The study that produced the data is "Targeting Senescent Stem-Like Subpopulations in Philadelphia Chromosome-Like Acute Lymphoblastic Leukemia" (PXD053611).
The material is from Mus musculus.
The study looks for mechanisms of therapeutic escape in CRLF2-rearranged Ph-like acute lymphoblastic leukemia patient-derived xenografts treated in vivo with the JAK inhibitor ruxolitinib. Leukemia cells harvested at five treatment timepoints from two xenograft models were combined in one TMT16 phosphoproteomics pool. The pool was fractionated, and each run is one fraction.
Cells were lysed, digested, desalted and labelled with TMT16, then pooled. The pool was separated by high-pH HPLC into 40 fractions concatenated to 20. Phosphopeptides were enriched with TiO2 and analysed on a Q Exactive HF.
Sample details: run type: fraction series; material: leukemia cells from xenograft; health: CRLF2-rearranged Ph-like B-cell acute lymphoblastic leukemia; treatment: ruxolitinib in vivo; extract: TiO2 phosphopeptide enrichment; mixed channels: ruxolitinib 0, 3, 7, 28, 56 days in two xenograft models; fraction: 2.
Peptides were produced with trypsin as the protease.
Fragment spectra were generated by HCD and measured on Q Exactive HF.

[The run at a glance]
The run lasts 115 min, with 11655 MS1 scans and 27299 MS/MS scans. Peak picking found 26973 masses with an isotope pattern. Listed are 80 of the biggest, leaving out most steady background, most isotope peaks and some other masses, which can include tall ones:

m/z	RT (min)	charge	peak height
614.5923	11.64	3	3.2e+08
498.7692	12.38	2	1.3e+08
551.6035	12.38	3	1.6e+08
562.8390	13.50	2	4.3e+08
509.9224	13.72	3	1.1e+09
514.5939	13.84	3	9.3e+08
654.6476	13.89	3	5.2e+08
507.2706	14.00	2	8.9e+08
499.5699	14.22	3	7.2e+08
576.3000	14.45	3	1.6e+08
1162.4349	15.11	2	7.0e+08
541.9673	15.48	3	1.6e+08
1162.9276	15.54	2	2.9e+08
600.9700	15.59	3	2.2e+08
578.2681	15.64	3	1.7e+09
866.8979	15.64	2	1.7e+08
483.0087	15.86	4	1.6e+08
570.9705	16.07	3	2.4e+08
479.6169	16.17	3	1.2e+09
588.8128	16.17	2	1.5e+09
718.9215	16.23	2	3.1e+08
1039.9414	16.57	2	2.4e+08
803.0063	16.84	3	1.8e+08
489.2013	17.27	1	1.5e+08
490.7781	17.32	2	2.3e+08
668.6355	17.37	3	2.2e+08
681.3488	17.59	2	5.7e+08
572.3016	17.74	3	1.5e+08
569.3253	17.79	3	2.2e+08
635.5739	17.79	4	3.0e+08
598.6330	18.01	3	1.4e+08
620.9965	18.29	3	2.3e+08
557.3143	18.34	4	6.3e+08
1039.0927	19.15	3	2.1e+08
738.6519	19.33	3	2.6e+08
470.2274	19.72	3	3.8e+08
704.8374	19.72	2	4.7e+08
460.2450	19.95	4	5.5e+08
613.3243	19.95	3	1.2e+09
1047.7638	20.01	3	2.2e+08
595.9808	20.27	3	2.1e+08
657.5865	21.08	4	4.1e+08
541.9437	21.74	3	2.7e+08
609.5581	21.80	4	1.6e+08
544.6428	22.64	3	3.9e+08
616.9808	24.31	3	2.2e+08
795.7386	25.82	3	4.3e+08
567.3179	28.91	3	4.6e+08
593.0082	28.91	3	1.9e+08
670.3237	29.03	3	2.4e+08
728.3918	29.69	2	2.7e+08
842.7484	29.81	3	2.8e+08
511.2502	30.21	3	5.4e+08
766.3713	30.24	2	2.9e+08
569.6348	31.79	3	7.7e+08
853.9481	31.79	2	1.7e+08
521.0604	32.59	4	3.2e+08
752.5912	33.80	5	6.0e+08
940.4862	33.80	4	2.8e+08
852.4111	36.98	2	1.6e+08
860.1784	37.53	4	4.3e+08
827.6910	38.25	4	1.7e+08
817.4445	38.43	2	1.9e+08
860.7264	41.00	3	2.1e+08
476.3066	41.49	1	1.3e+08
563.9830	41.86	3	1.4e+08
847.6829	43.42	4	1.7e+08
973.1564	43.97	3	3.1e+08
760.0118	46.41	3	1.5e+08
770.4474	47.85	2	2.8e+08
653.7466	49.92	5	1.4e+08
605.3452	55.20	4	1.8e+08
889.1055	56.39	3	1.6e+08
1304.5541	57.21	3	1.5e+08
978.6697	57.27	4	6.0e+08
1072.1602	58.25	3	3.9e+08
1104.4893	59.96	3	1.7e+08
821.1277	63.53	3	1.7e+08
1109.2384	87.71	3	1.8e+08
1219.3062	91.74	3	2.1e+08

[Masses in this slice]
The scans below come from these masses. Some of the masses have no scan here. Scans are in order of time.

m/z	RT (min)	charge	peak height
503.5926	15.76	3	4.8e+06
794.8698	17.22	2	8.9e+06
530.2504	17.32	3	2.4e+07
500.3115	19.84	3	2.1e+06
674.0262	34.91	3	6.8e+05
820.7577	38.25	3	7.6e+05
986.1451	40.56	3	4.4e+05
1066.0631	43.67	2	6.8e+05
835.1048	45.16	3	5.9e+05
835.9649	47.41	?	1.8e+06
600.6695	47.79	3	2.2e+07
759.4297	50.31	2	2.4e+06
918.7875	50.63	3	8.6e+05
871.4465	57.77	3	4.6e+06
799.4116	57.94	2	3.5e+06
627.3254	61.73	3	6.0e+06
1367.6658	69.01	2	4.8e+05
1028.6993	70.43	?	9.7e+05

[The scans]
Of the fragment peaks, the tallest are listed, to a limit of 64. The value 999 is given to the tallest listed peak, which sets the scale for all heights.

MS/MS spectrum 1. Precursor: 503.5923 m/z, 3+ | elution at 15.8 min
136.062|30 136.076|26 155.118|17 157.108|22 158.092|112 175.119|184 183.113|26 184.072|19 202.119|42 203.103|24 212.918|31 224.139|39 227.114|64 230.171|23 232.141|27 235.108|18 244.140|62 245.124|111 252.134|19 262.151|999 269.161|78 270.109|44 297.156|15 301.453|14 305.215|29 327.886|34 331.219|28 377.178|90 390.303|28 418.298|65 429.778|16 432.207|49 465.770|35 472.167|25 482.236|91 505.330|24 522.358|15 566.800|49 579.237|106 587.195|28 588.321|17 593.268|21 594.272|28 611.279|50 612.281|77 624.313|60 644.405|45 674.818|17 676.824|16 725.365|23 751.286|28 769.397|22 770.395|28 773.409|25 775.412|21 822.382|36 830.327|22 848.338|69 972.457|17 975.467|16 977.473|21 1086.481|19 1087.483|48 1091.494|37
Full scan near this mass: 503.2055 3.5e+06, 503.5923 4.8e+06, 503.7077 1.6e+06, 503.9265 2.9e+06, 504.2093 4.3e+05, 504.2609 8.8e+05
Fragment ions:
* 175.119 = y1
* 262.151 = y2
* 377.178 = y3
* 579.237 = y5
* 751.286 = y7
* 848.338 = y8
* 418.298 = b1
* 505.330 = b2
* 331.219 = b3++
* 465.770 = b6++
* 566.800 = b8++
* 624.313 = b9++
* 157.108 = y1-H2O
* 158.092 = y1-NH3
* 244.140 = y2-H2O
* 245.124 = y2-NH3
* 830.327 = y8-H2O
* 644.405 = b3-NH3
* 390.303 = a1
* 270.109 = internal PGD
* 472.167 = internal PGDSD
* 587.195 = internal PGDSDD
* 305.215 = intact tag
Peptide: (+304.21)-ISRPGDSDDSR
Confidence: 0.99

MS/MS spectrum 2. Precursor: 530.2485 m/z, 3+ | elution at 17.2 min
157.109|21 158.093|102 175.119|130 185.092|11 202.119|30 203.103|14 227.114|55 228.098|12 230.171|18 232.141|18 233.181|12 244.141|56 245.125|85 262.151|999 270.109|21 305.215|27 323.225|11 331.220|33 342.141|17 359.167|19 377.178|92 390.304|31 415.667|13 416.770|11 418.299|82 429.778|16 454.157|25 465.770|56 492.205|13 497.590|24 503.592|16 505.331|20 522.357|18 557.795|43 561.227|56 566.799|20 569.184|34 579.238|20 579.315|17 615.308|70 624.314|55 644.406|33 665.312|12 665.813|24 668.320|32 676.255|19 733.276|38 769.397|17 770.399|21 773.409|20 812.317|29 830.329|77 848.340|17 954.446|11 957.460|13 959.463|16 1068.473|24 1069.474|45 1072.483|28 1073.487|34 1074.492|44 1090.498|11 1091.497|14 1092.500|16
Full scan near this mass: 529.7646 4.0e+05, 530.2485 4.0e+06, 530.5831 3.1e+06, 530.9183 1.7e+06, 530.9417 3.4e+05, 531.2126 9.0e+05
Compared with scan 1, the neutral mass is about 79.97 Da heavier. The peaks in common include that scan's b1, b2, b3++, b6++, y1, y2 and y3.
Fragment ions:
* 175.119 = y1
* 262.151 = y2
* 377.178 = y3
* 492.205 = y4
* 418.299 = b1
* 505.331 = b2
* 331.220 = b3++
* 465.770 = b6++
* 157.109 = y1-H2O
* 158.093 = y1-NH3
* 244.141 = y2-H2O
* 245.125 = y2-NH3
* 359.167 = y3-H2O
* 561.227 = y5-H3PO4
* 676.255 = y6-H3PO4
* 733.276 = y7-H3PO4
* 830.329 = y8-H3PO4
* 415.667 = y8-H3PO4++
* 644.406 = b3-NH3
* 557.795 = b8-H3PO4++
* 615.308 = b9-H3PO4++
* 390.304 = a1
* 497.590 = parent-H3PO4+++
* 270.109 = internal PGD
* 305.215 = intact tag
Peptide: (+304.21)-ISRPGDS(+79.97)DDSR
Confidence: 0.99

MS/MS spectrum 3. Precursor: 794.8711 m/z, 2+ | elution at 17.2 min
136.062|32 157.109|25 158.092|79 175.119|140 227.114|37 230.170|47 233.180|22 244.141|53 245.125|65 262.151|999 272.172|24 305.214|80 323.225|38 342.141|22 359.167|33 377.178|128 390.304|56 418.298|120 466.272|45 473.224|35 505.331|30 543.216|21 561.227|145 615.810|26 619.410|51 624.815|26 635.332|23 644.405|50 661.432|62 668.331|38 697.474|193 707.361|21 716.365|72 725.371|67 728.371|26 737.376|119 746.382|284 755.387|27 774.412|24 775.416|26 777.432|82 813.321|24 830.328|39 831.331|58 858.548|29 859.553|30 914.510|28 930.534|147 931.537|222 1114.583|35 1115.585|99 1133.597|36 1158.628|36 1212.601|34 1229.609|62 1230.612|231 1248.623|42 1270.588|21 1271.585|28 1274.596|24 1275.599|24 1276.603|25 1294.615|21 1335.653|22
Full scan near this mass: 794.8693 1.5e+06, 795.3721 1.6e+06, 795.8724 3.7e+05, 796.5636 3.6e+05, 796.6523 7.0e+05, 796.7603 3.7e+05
The same neutral mass as scan 2, in a different charge state and at about the same time. Shared peaks include that scan's b1, b2, y1, y2 and y3.
Fragment ions:
* 175.119 = y1
* 262.151 = y2
* 377.178 = y3
* 418.298 = b1
* 505.331 = b2
* 661.432 = b3
* 930.534 = b6
* 157.109 = y1-H2O
* 158.092 = y1-NH3
* 244.141 = y2-H2O
* 245.125 = y2-NH3
* 359.167 = y3-H2O
* 561.227 = y5-H3PO4
* 830.328 = y8-H3PO4
* 644.405 = b3-NH3
* 1114.583 = b8-H3PO4
* 1229.609 = b9-H3PO4
* 390.304 = a1
* 305.214 = intact tag
Peptide: (+304.21)-ISRPGDS(+79.97)DDSR
Confidence: 0.99

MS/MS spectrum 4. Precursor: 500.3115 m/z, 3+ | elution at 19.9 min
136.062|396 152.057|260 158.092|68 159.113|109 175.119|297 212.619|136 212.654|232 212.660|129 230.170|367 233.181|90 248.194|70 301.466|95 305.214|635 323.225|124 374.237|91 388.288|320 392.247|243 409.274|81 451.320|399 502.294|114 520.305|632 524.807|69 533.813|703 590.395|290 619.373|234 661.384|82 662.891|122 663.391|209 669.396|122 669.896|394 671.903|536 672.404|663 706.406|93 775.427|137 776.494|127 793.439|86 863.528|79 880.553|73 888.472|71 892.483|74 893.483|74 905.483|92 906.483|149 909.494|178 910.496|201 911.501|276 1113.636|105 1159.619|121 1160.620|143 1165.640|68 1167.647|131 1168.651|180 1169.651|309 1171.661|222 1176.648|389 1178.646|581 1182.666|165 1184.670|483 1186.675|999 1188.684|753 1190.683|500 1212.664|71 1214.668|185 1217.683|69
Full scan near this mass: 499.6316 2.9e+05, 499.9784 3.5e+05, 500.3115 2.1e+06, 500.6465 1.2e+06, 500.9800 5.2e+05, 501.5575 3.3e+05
Fragment ions:
* 451.320 = y1
* 880.553 = y5
* 392.247 = b1
* 520.305 = b2
* 619.373 = b3
* 706.406 = b4
* 793.439 = b5
* 524.807 = b7++
* 590.395 = y2-NH3
* 776.494 = y4-NH3
* 863.528 = y5-NH3
* 502.294 = b2-H2O
* 775.427 = b5-H2O
* 305.214 = intact tag
Peptide: (+304.21)-SQVSSVRK(+304.21)
Confidence: 0.99

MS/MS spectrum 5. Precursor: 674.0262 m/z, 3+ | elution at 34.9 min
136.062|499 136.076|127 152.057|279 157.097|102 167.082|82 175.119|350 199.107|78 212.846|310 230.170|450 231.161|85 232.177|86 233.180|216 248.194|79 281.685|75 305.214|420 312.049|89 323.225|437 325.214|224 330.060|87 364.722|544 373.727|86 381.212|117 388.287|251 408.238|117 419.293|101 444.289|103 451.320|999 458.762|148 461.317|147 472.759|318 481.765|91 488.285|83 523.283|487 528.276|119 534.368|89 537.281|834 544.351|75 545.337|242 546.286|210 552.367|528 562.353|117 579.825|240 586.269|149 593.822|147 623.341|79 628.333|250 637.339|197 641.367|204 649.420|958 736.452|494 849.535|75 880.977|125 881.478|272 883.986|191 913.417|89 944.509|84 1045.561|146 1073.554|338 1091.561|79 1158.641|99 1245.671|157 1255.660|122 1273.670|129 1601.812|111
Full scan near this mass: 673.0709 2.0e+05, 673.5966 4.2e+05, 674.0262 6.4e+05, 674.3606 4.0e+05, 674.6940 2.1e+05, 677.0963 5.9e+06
Fragment ions:
* 451.320 = y1
* 552.367 = y2
* 649.420 = y3
* 325.214 = y3++
* 736.452 = y4
* 849.535 = y5
* 461.317 = b1
* 231.161 = b1++
* 281.685 = b2++
* 586.269 = b7++
* 544.351 = b2-H2O
* 545.337 = b2-NH3
* 364.722 = b4-H3PO4++
* 408.238 = b5-H3PO4++
* 944.509 = b6-H3PO4
* 472.759 = b6-H3PO4++
* 1073.554 = b7-H3PO4
* 537.281 = b7-H3PO4++
* 593.822 = b8-H3PO4++
* 1273.670 = b9-H3PO4
* 637.339 = b9-H3PO4++
* 534.368 = a2
* 641.367 = parent-H3PO4+++
* 199.107 = internal TP
* 305.214 = intact tag
Peptide: (+304.21)-RTPS(+79.97)SEEISPTK(+304.21)
Confidence: 0.80
Close rivals: (+304.21)-RTPSS(+79.97)EEISPTK(+304.21) (0.20)
Too few site-determining ions to place the modification firmly.

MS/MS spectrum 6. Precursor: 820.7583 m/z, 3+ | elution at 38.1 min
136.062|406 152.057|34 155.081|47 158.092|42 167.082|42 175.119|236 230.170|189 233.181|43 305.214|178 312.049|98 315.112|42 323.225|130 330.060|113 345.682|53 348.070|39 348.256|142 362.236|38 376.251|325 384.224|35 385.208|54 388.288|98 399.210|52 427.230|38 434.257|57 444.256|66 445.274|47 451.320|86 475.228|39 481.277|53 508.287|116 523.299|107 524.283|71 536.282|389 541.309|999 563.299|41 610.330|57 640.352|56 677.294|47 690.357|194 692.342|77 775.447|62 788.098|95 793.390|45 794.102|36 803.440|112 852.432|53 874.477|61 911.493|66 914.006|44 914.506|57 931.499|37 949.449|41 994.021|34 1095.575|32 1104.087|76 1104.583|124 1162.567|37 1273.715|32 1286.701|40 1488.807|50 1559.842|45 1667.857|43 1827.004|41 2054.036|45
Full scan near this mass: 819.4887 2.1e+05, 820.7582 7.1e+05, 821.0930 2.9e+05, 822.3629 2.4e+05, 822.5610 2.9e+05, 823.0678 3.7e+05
Fragment ions:
* 175.119 = y1
* 444.256 = y4
* 541.309 = y5
* 376.251 = b1
* 536.282 = b2
* 690.357 = b4
* 803.440 = b5
* 874.477 = b6
* 931.499 = b7
* 158.092 = y1-NH3
* 427.230 = y4-NH3
* 523.299 = y5-H2O
* 524.283 = y5-NH3
* 610.330 = y6-H3PO4
* 1273.715 = y10-H3PO4
* 1488.807 = y13-H3PO4
* 1559.842 = y14-H3PO4
* 1827.004 = y17-H3PO4
* 914.006 = y17-H3PO4++
* 994.021 = y18-H3PO4++
* 911.493 = b14-H3PO4++
* 348.256 = a1
* 508.287 = a2
* 775.447 = a5
* 788.098 = parent-H3PO4+++
* 155.081 = internal PG
* 315.112 = internal C(+57.02)PG
* 305.214 = intact tag
* 914.506 = y17-H3PO4++ M+1
Peptide: (+304.21)-AC(+57.02)PGLAGSASGSK(+304.21)S(+79.97)PPATR
Confidence: 0.95

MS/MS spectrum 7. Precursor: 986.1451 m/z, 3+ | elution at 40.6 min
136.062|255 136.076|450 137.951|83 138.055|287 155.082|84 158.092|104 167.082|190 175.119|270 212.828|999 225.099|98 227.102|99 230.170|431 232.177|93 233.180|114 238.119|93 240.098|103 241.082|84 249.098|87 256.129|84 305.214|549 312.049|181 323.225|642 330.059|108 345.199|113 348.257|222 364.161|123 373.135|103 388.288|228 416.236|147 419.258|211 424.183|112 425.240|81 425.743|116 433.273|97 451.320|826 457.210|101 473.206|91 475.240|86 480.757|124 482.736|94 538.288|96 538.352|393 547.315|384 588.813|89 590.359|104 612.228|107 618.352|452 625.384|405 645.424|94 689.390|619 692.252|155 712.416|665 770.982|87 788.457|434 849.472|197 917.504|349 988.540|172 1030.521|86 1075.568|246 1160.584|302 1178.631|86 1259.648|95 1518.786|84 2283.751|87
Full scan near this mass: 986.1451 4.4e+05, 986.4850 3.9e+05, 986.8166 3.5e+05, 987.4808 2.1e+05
Fragment ions:
* 451.320 = y1
* 538.352 = y2
* 625.384 = y3
* 712.416 = y4
* 849.472 = y5
* 425.240 = y5++
* 1075.568 = y7
* 538.288 = y7++
* 588.813 = y8++
* 419.258 = b1
* 547.315 = b2
* 618.352 = b3
* 689.390 = b4
* 788.457 = b5
* 917.504 = b6
* 988.540 = b7
* 1160.584 = b9
* 1259.648 = b10
* 416.236 = y5-H2O++
* 480.757 = y6-H2O++
* 590.359 = a3
* 225.099 = internal HS
* 227.102 = internal PE
* 364.161 = internal PEH
* 373.135 = internal EAGD
* 305.214 = intact tag
Peptide: (+304.21)-NQAAVEAGDVAS(+79.97)PADTPEHSSSK(+304.21)
Confidence: 0.85
Close rivals: (+304.21)-NQAAVEAGDVASPADT(+79.97)PEHSSSK(+304.21) (0.10)
Too few site-determining ions to place the modification firmly.

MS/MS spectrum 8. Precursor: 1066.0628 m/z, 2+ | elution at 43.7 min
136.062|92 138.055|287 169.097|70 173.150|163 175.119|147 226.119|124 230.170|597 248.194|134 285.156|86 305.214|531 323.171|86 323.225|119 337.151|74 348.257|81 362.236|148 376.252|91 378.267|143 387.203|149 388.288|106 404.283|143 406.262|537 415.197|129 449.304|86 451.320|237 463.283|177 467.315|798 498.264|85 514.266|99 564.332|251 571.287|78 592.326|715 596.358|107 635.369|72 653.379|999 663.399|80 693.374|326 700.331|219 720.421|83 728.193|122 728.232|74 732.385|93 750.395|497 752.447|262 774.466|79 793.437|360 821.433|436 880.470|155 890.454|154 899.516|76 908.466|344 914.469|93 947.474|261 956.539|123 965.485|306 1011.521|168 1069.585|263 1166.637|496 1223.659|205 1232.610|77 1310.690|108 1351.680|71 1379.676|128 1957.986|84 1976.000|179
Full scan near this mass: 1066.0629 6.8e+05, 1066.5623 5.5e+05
Fragment ions: none made
Peptide: no reliable match

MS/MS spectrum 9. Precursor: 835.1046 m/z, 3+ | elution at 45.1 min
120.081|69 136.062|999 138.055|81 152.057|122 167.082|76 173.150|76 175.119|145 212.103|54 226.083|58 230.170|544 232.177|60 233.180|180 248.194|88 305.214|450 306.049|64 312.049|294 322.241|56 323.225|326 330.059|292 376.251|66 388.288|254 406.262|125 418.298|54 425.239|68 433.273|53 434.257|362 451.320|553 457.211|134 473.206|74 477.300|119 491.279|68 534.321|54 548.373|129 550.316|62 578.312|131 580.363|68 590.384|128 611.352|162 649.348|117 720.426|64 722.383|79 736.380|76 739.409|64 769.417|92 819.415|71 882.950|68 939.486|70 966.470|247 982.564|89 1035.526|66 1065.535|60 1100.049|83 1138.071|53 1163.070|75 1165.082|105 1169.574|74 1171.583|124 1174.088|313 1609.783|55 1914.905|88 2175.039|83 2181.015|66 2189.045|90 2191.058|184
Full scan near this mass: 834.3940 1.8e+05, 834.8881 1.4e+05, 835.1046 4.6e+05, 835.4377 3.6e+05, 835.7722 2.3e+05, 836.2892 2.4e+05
Fragment ions:
* 451.320 = y1
* 611.352 = y2
* 739.409 = y3
* 939.486 = y5
* 1169.574 = y7
* 769.417 = y10++
* 1035.526 = y16++
* 434.257 = b1
* 491.279 = b2
* 578.312 = b3
* 649.348 = b4
* 736.380 = b5
* 966.470 = b7
* 1065.535 = b8
* 882.950 = b14++
* 722.383 = y3-NH3
* 819.415 = b6-H2O
* 406.262 = a1
* 550.316 = a3
* 305.214 = intact tag
Peptide: (+304.21)-EGSASTEVLRTEAEQC(+57.02)K(+304.21)
Confidence: 0.99

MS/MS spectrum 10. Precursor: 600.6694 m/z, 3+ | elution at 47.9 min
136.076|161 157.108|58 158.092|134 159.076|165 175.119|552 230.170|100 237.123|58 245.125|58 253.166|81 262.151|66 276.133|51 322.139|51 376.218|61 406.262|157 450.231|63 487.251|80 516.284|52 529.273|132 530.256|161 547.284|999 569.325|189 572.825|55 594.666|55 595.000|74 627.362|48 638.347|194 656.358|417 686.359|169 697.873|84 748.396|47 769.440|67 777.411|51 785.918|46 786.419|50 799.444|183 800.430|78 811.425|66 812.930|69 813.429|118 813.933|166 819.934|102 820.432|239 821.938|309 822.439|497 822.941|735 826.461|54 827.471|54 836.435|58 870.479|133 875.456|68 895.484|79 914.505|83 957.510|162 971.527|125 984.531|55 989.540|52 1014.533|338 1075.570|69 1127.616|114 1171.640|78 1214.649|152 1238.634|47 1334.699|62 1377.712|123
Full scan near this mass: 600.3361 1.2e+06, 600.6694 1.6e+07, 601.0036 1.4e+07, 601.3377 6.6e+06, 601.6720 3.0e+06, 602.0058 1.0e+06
Fragment ions:
* 175.119 = y1
* 262.151 = y2
* 450.231 = y4
* 547.284 = y5
* 516.284 = y10++
* 572.825 = y11++
* 697.873 = y13++
* 406.262 = b1
* 569.325 = b2
* 656.358 = b3
* 769.440 = b4
* 826.461 = b5
* 984.531 = b7
* 627.362 = b9++
* 157.108 = y1-H2O
* 158.092 = y1-NH3
* 245.125 = y2-NH3
* 529.273 = y5-H2O
* 530.256 = y5-NH3
* 686.359 = y6-NH3
* 799.444 = y7-NH3
* 870.479 = y8-NH3
* 957.510 = y9-NH3
* 1014.533 = y10-NH3
* 1127.616 = y11-NH3
* 1214.649 = y12-NH3
* 1377.712 = y13-NH3
* 638.347 = b3-H2O
* 895.484 = b6-H2O
* 594.666 = parent-H2O+++
* 595.000 = parent-NH3+++
* 159.076 = internal SA
* 136.076 = imm. Y
* 827.471 = b5 M+1
Peptide: (+304.21)-TYSLGSALRPSTSR
Confidence: 0.99

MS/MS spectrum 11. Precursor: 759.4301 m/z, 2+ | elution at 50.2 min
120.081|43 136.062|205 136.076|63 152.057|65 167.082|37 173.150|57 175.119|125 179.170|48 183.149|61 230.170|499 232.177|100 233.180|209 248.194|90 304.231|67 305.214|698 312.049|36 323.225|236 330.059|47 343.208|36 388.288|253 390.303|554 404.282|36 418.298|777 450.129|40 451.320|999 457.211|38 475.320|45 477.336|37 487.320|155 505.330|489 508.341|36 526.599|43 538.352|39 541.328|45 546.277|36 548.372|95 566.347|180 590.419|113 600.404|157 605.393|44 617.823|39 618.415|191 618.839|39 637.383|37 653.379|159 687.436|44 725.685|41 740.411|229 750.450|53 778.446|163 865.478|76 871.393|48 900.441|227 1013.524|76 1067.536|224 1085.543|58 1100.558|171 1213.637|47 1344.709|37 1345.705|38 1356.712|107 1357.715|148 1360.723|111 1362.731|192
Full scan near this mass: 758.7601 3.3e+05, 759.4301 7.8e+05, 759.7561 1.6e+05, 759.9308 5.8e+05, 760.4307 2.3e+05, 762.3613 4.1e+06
Fragment ions:
* 451.320 = y1
* 566.347 = y2
* 653.379 = y3
* 740.411 = y4
* 900.441 = y5
* 1013.524 = y6
* 1100.558 = y7
* 418.298 = b1
* 505.330 = b2
* 618.415 = b3
* 778.446 = b4
* 865.478 = b5
* 1067.536 = b7
* 487.320 = b2-H2O
* 600.404 = b3-H2O
* 390.303 = a1
* 477.336 = a2
* 590.419 = a3
* 750.450 = a4
* 450.129 = internal C(+57.02)SSD
* 305.214 = intact tag
Peptide: (+304.21)-ISIC(+57.02)SSDK(+304.21)
Confidence: 0.99

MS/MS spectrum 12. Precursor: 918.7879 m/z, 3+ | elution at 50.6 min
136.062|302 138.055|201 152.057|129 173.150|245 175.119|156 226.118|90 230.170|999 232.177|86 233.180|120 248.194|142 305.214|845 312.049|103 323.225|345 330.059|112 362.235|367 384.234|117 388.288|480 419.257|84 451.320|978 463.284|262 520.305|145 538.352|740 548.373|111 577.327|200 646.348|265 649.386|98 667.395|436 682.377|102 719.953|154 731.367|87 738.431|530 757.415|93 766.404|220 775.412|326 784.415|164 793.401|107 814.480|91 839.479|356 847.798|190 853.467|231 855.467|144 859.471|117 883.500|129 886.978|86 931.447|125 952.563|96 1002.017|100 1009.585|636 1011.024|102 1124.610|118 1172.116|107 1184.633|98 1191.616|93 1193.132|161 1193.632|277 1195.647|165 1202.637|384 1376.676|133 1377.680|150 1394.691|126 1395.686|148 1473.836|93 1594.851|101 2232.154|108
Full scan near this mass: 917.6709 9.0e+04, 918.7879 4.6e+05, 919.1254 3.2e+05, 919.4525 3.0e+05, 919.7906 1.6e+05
Fragment ions:
* 451.320 = y1
* 538.352 = y2
* 667.395 = y3
* 738.431 = y4
* 839.479 = y5
* 952.563 = y6
* 1009.585 = y7
* 1124.610 = y8
* 1195.647 = y9
* 814.480 = y10++
* 362.235 = b1
* 463.284 = b2
* 520.305 = b3
* 577.327 = b4
* 793.401 = b6
* 649.386 = y3-H2O
* 646.348 = b5-H2O
* 731.367 = b9-H3PO4++
* 1377.680 = parent++
* 305.214 = intact tag
Peptide: (+304.21)-GTGGSES(+79.97)S(+79.97)K(+304.21)AN(+0.98)GLTAESK(+304.21)
Confidence: 0.90

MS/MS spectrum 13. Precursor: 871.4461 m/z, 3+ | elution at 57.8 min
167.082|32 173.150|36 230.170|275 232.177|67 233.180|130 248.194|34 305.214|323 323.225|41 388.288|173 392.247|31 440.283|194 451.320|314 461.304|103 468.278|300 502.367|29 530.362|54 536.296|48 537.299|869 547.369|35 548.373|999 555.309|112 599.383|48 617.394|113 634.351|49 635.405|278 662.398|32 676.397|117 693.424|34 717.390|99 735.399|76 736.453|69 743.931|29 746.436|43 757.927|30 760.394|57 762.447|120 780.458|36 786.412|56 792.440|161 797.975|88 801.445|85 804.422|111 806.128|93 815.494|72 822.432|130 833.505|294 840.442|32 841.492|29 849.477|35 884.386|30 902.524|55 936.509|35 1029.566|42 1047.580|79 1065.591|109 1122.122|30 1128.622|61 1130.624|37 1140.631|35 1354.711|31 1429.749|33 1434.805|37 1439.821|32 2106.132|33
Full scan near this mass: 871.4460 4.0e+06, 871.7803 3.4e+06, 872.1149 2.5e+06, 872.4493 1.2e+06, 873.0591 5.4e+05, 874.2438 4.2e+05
Fragment ions:
* 451.320 = y1
* 548.373 = y2
* 635.405 = y3
* 736.453 = y4
* 833.505 = y5
* 468.278 = b1
* 530.362 = y2-H2O
* 617.394 = y3-H2O
* 815.494 = y5-H2O
* 902.524 = y6-H3PO4
* 1065.591 = y7-H3PO4
* 797.975 = y9-H3PO4++
* 841.492 = y10-H3PO4++
* 537.299 = b2-H3PO4
* 634.351 = b3-H3PO4
* 735.399 = b4-H3PO4
* 822.432 = b5-H3PO4
* 676.397 = b7-H3PO4++
* 757.927 = b8-H3PO4++
* 440.283 = a1
* 693.424 = internal PK(+304.21)Y
* 780.458 = internal SPK(+304.21)Y
* 305.214 = intact tag
Peptide: (+304.21)-YS(+79.97)PTSPK(+304.21)YS(+79.97)PTSPK(+304.21)
Confidence: 0.50
Close rivals: (+304.21)-YSPT(+79.97)SPK(+304.21)YS(+79.97)PTSPK(+304.21) (0.35); (+304.21)-YSPTS(+79.97)PK(+304.21)YS(+79.97)PTSPK(+304.21) (0.15)
Too few site-determining ions to place the modification firmly.

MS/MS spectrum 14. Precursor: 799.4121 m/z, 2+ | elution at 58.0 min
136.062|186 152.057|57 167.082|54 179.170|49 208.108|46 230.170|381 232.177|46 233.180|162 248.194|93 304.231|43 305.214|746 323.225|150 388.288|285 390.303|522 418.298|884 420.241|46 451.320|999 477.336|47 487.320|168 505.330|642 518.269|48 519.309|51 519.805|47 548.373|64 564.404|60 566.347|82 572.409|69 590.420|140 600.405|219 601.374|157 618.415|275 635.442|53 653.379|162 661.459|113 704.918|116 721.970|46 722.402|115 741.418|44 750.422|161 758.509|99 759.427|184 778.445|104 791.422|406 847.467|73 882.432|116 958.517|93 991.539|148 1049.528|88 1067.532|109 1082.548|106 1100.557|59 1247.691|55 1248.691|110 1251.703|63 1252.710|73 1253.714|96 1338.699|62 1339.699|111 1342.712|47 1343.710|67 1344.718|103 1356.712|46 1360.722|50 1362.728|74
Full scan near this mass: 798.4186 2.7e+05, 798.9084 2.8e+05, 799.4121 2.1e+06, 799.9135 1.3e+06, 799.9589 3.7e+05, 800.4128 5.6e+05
Against scan 11, this peptide measures about 79.96 Da heavier. The peaks in common include scan 11's b1, b2, b3, b4, y1, y2 and y3.
Fragment ions:
* 451.320 = y1
* 566.347 = y2
* 653.379 = y3
* 418.298 = b1
* 505.330 = b2
* 618.415 = b3
* 778.445 = b4
* 722.402 = y4-H3PO4
* 882.432 = y5-H3PO4
* 1082.548 = y7-H3PO4
* 487.320 = b2-H2O
* 600.405 = b3-H2O
* 847.467 = b5-H3PO4
* 1049.528 = b7-H3PO4
* 390.303 = a1
* 477.336 = a2
* 590.420 = a3
* 750.422 = parent-H3PO4++
* 305.214 = intact tag
Peptide: (+304.21)-ISIC(+57.02)S(+79.97)SDK(+304.21)
Confidence: 0.98

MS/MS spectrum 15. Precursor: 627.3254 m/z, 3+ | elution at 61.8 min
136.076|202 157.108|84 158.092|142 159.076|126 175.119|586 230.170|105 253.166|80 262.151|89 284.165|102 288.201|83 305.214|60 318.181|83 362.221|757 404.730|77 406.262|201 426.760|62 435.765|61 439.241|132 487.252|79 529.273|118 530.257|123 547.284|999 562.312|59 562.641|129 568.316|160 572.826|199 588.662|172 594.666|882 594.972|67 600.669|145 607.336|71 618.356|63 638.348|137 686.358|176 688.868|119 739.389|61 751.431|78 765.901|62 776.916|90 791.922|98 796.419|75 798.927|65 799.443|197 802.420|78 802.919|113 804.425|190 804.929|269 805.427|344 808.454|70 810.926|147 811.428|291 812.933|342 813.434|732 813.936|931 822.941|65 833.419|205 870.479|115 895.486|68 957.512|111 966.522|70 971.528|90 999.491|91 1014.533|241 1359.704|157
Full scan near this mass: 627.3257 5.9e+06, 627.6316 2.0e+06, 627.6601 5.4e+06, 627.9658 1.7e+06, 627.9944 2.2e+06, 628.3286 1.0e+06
Compared with scan 10, this peptide measures about 79.97 Da heavier. Shared peaks include that scan's b1, y1, y2, y5 and y11++.
Fragment ions:
* 175.119 = y1
* 262.151 = y2
* 547.284 = y5
* 572.826 = y11++
* 406.262 = b1
* 157.108 = y1-H2O
* 158.092 = y1-NH3
* 529.273 = y5-H2O
* 530.257 = y5-NH3
* 686.358 = y6-NH3
* 799.443 = y7-NH3
* 870.479 = y8-NH3
* 957.512 = y9-NH3
* 1014.533 = y10-NH3
* 607.336 = y12-H3PO4++
* 688.868 = y13-H3PO4++
* 638.348 = b3-H3PO4
* 751.431 = b4-H3PO4
* 808.454 = b5-H3PO4
* 895.486 = b6-H3PO4
* 966.522 = b7-H3PO4
* 618.356 = b9-H3PO4++
* 594.666 = parent-H3PO4+++
* 159.076 = internal SA
* 136.076 = imm. Y
* 305.214 = intact tag
Peptide: (+304.21)-TYS(+79.97)LGSALRPSTSR
Confidence: 0.99

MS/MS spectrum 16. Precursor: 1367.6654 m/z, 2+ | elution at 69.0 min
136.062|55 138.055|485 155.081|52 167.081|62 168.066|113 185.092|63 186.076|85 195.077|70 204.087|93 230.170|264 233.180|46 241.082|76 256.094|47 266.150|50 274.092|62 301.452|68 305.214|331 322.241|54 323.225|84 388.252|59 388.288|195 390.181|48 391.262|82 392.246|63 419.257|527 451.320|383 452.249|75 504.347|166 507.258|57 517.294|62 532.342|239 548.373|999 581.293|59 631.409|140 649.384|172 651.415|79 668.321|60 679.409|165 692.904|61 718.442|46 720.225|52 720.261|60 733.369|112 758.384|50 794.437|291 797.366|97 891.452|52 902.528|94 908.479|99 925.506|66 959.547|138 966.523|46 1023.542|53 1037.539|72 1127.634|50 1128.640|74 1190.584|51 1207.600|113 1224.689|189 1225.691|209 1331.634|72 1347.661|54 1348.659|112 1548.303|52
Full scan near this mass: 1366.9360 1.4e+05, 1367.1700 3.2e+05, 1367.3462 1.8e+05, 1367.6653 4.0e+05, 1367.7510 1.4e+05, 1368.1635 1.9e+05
Fragment ions:
* 451.320 = y1
* 548.373 = y2
* 966.523 = y6
* 1023.542 = y7
* 419.257 = b1
* 532.342 = b2
* 679.409 = b3
* 794.437 = b4
* 908.479 = b5
* 1207.600 = b8
* 631.409 = y3-CH4SO
* 718.442 = y4-CH4SO
* 902.528 = y6-CH4SO
* 959.547 = y7-CH4SO
* 1127.634 = y9-CH4SO
* 1224.689 = y10-CH4SO
* 891.452 = b5-NH3
* 1190.584 = b8-NH3
* 1347.661 = b10-H3PO4
* 391.262 = a1
* 504.347 = a2
* 651.415 = a3
* 155.081 = internal GP
* 167.081 = internal PS-H2O
* 185.092 = internal PS
* 266.150 = internal PPA
* 507.258 = internal PPAGPS
* 305.214 = intact tag
* 1128.640 = y9-CH4SO M+1
* 1225.691 = y10-CH4SO M+1
* 1348.659 = b10-H3PO4 M+1
Peptide: (+304.21)-NLFDNQGNAS(+79.97)PPAGPSSM(+15.99)PK(+304.21) isolated at M+1
Confidence: 0.90
Close rivals: (+304.21)-NLFDNQGNAS(+79.97)PPAGP(+15.99)SSMPK(+304.21) isolated at M+1 (0.10)
Too few site-determining ions to place the modification firmly.

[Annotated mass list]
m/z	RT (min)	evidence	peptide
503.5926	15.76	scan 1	(+304.21)-ISRPGDSDDSR
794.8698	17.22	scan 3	(+304.21)-ISRPGDS(+79.97)DDSR
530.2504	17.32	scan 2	(+304.21)-ISRPGDS(+79.97)DDSR
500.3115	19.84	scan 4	(+304.21)-SQVSSVRK(+304.21)
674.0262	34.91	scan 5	(+304.21)-RTPS(+79.97)SEEISPTK(+304.21) (site uncertain)
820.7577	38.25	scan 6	(+304.21)-AC(+57.02)PGLAGSASGSK(+304.21)S(+79.97)PPATR
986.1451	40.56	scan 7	(+304.21)-NQAAVEAGDVAS(+79.97)PADTPEHSSSK(+304.21) (site uncertain)
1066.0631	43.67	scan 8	no label
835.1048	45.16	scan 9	(+304.21)-EGSASTEVLRTEAEQC(+57.02)K(+304.21)
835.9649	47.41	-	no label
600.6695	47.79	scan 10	(+304.21)-TYSLGSALRPSTSR
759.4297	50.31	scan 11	(+304.21)-ISIC(+57.02)SSDK(+304.21)
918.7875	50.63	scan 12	(+304.21)-GTGGSES(+79.97)S(+79.97)K(+304.21)AN(+0.98)GLTAESK(+304.21)
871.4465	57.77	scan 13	(+304.21)-YS(+79.97)PTSPK(+304.21)YS(+79.97)PTSPK(+304.21) (site uncertain)
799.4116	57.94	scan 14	(+304.21)-ISIC(+57.02)S(+79.97)SDK(+304.21)
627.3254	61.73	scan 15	(+304.21)-TYS(+79.97)LGSALRPSTSR
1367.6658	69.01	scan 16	(+304.21)-NLFDNQGNAS(+79.97)PPAGPSSM(+15.99)PK(+304.21) isolated at M+1 (site uncertain)
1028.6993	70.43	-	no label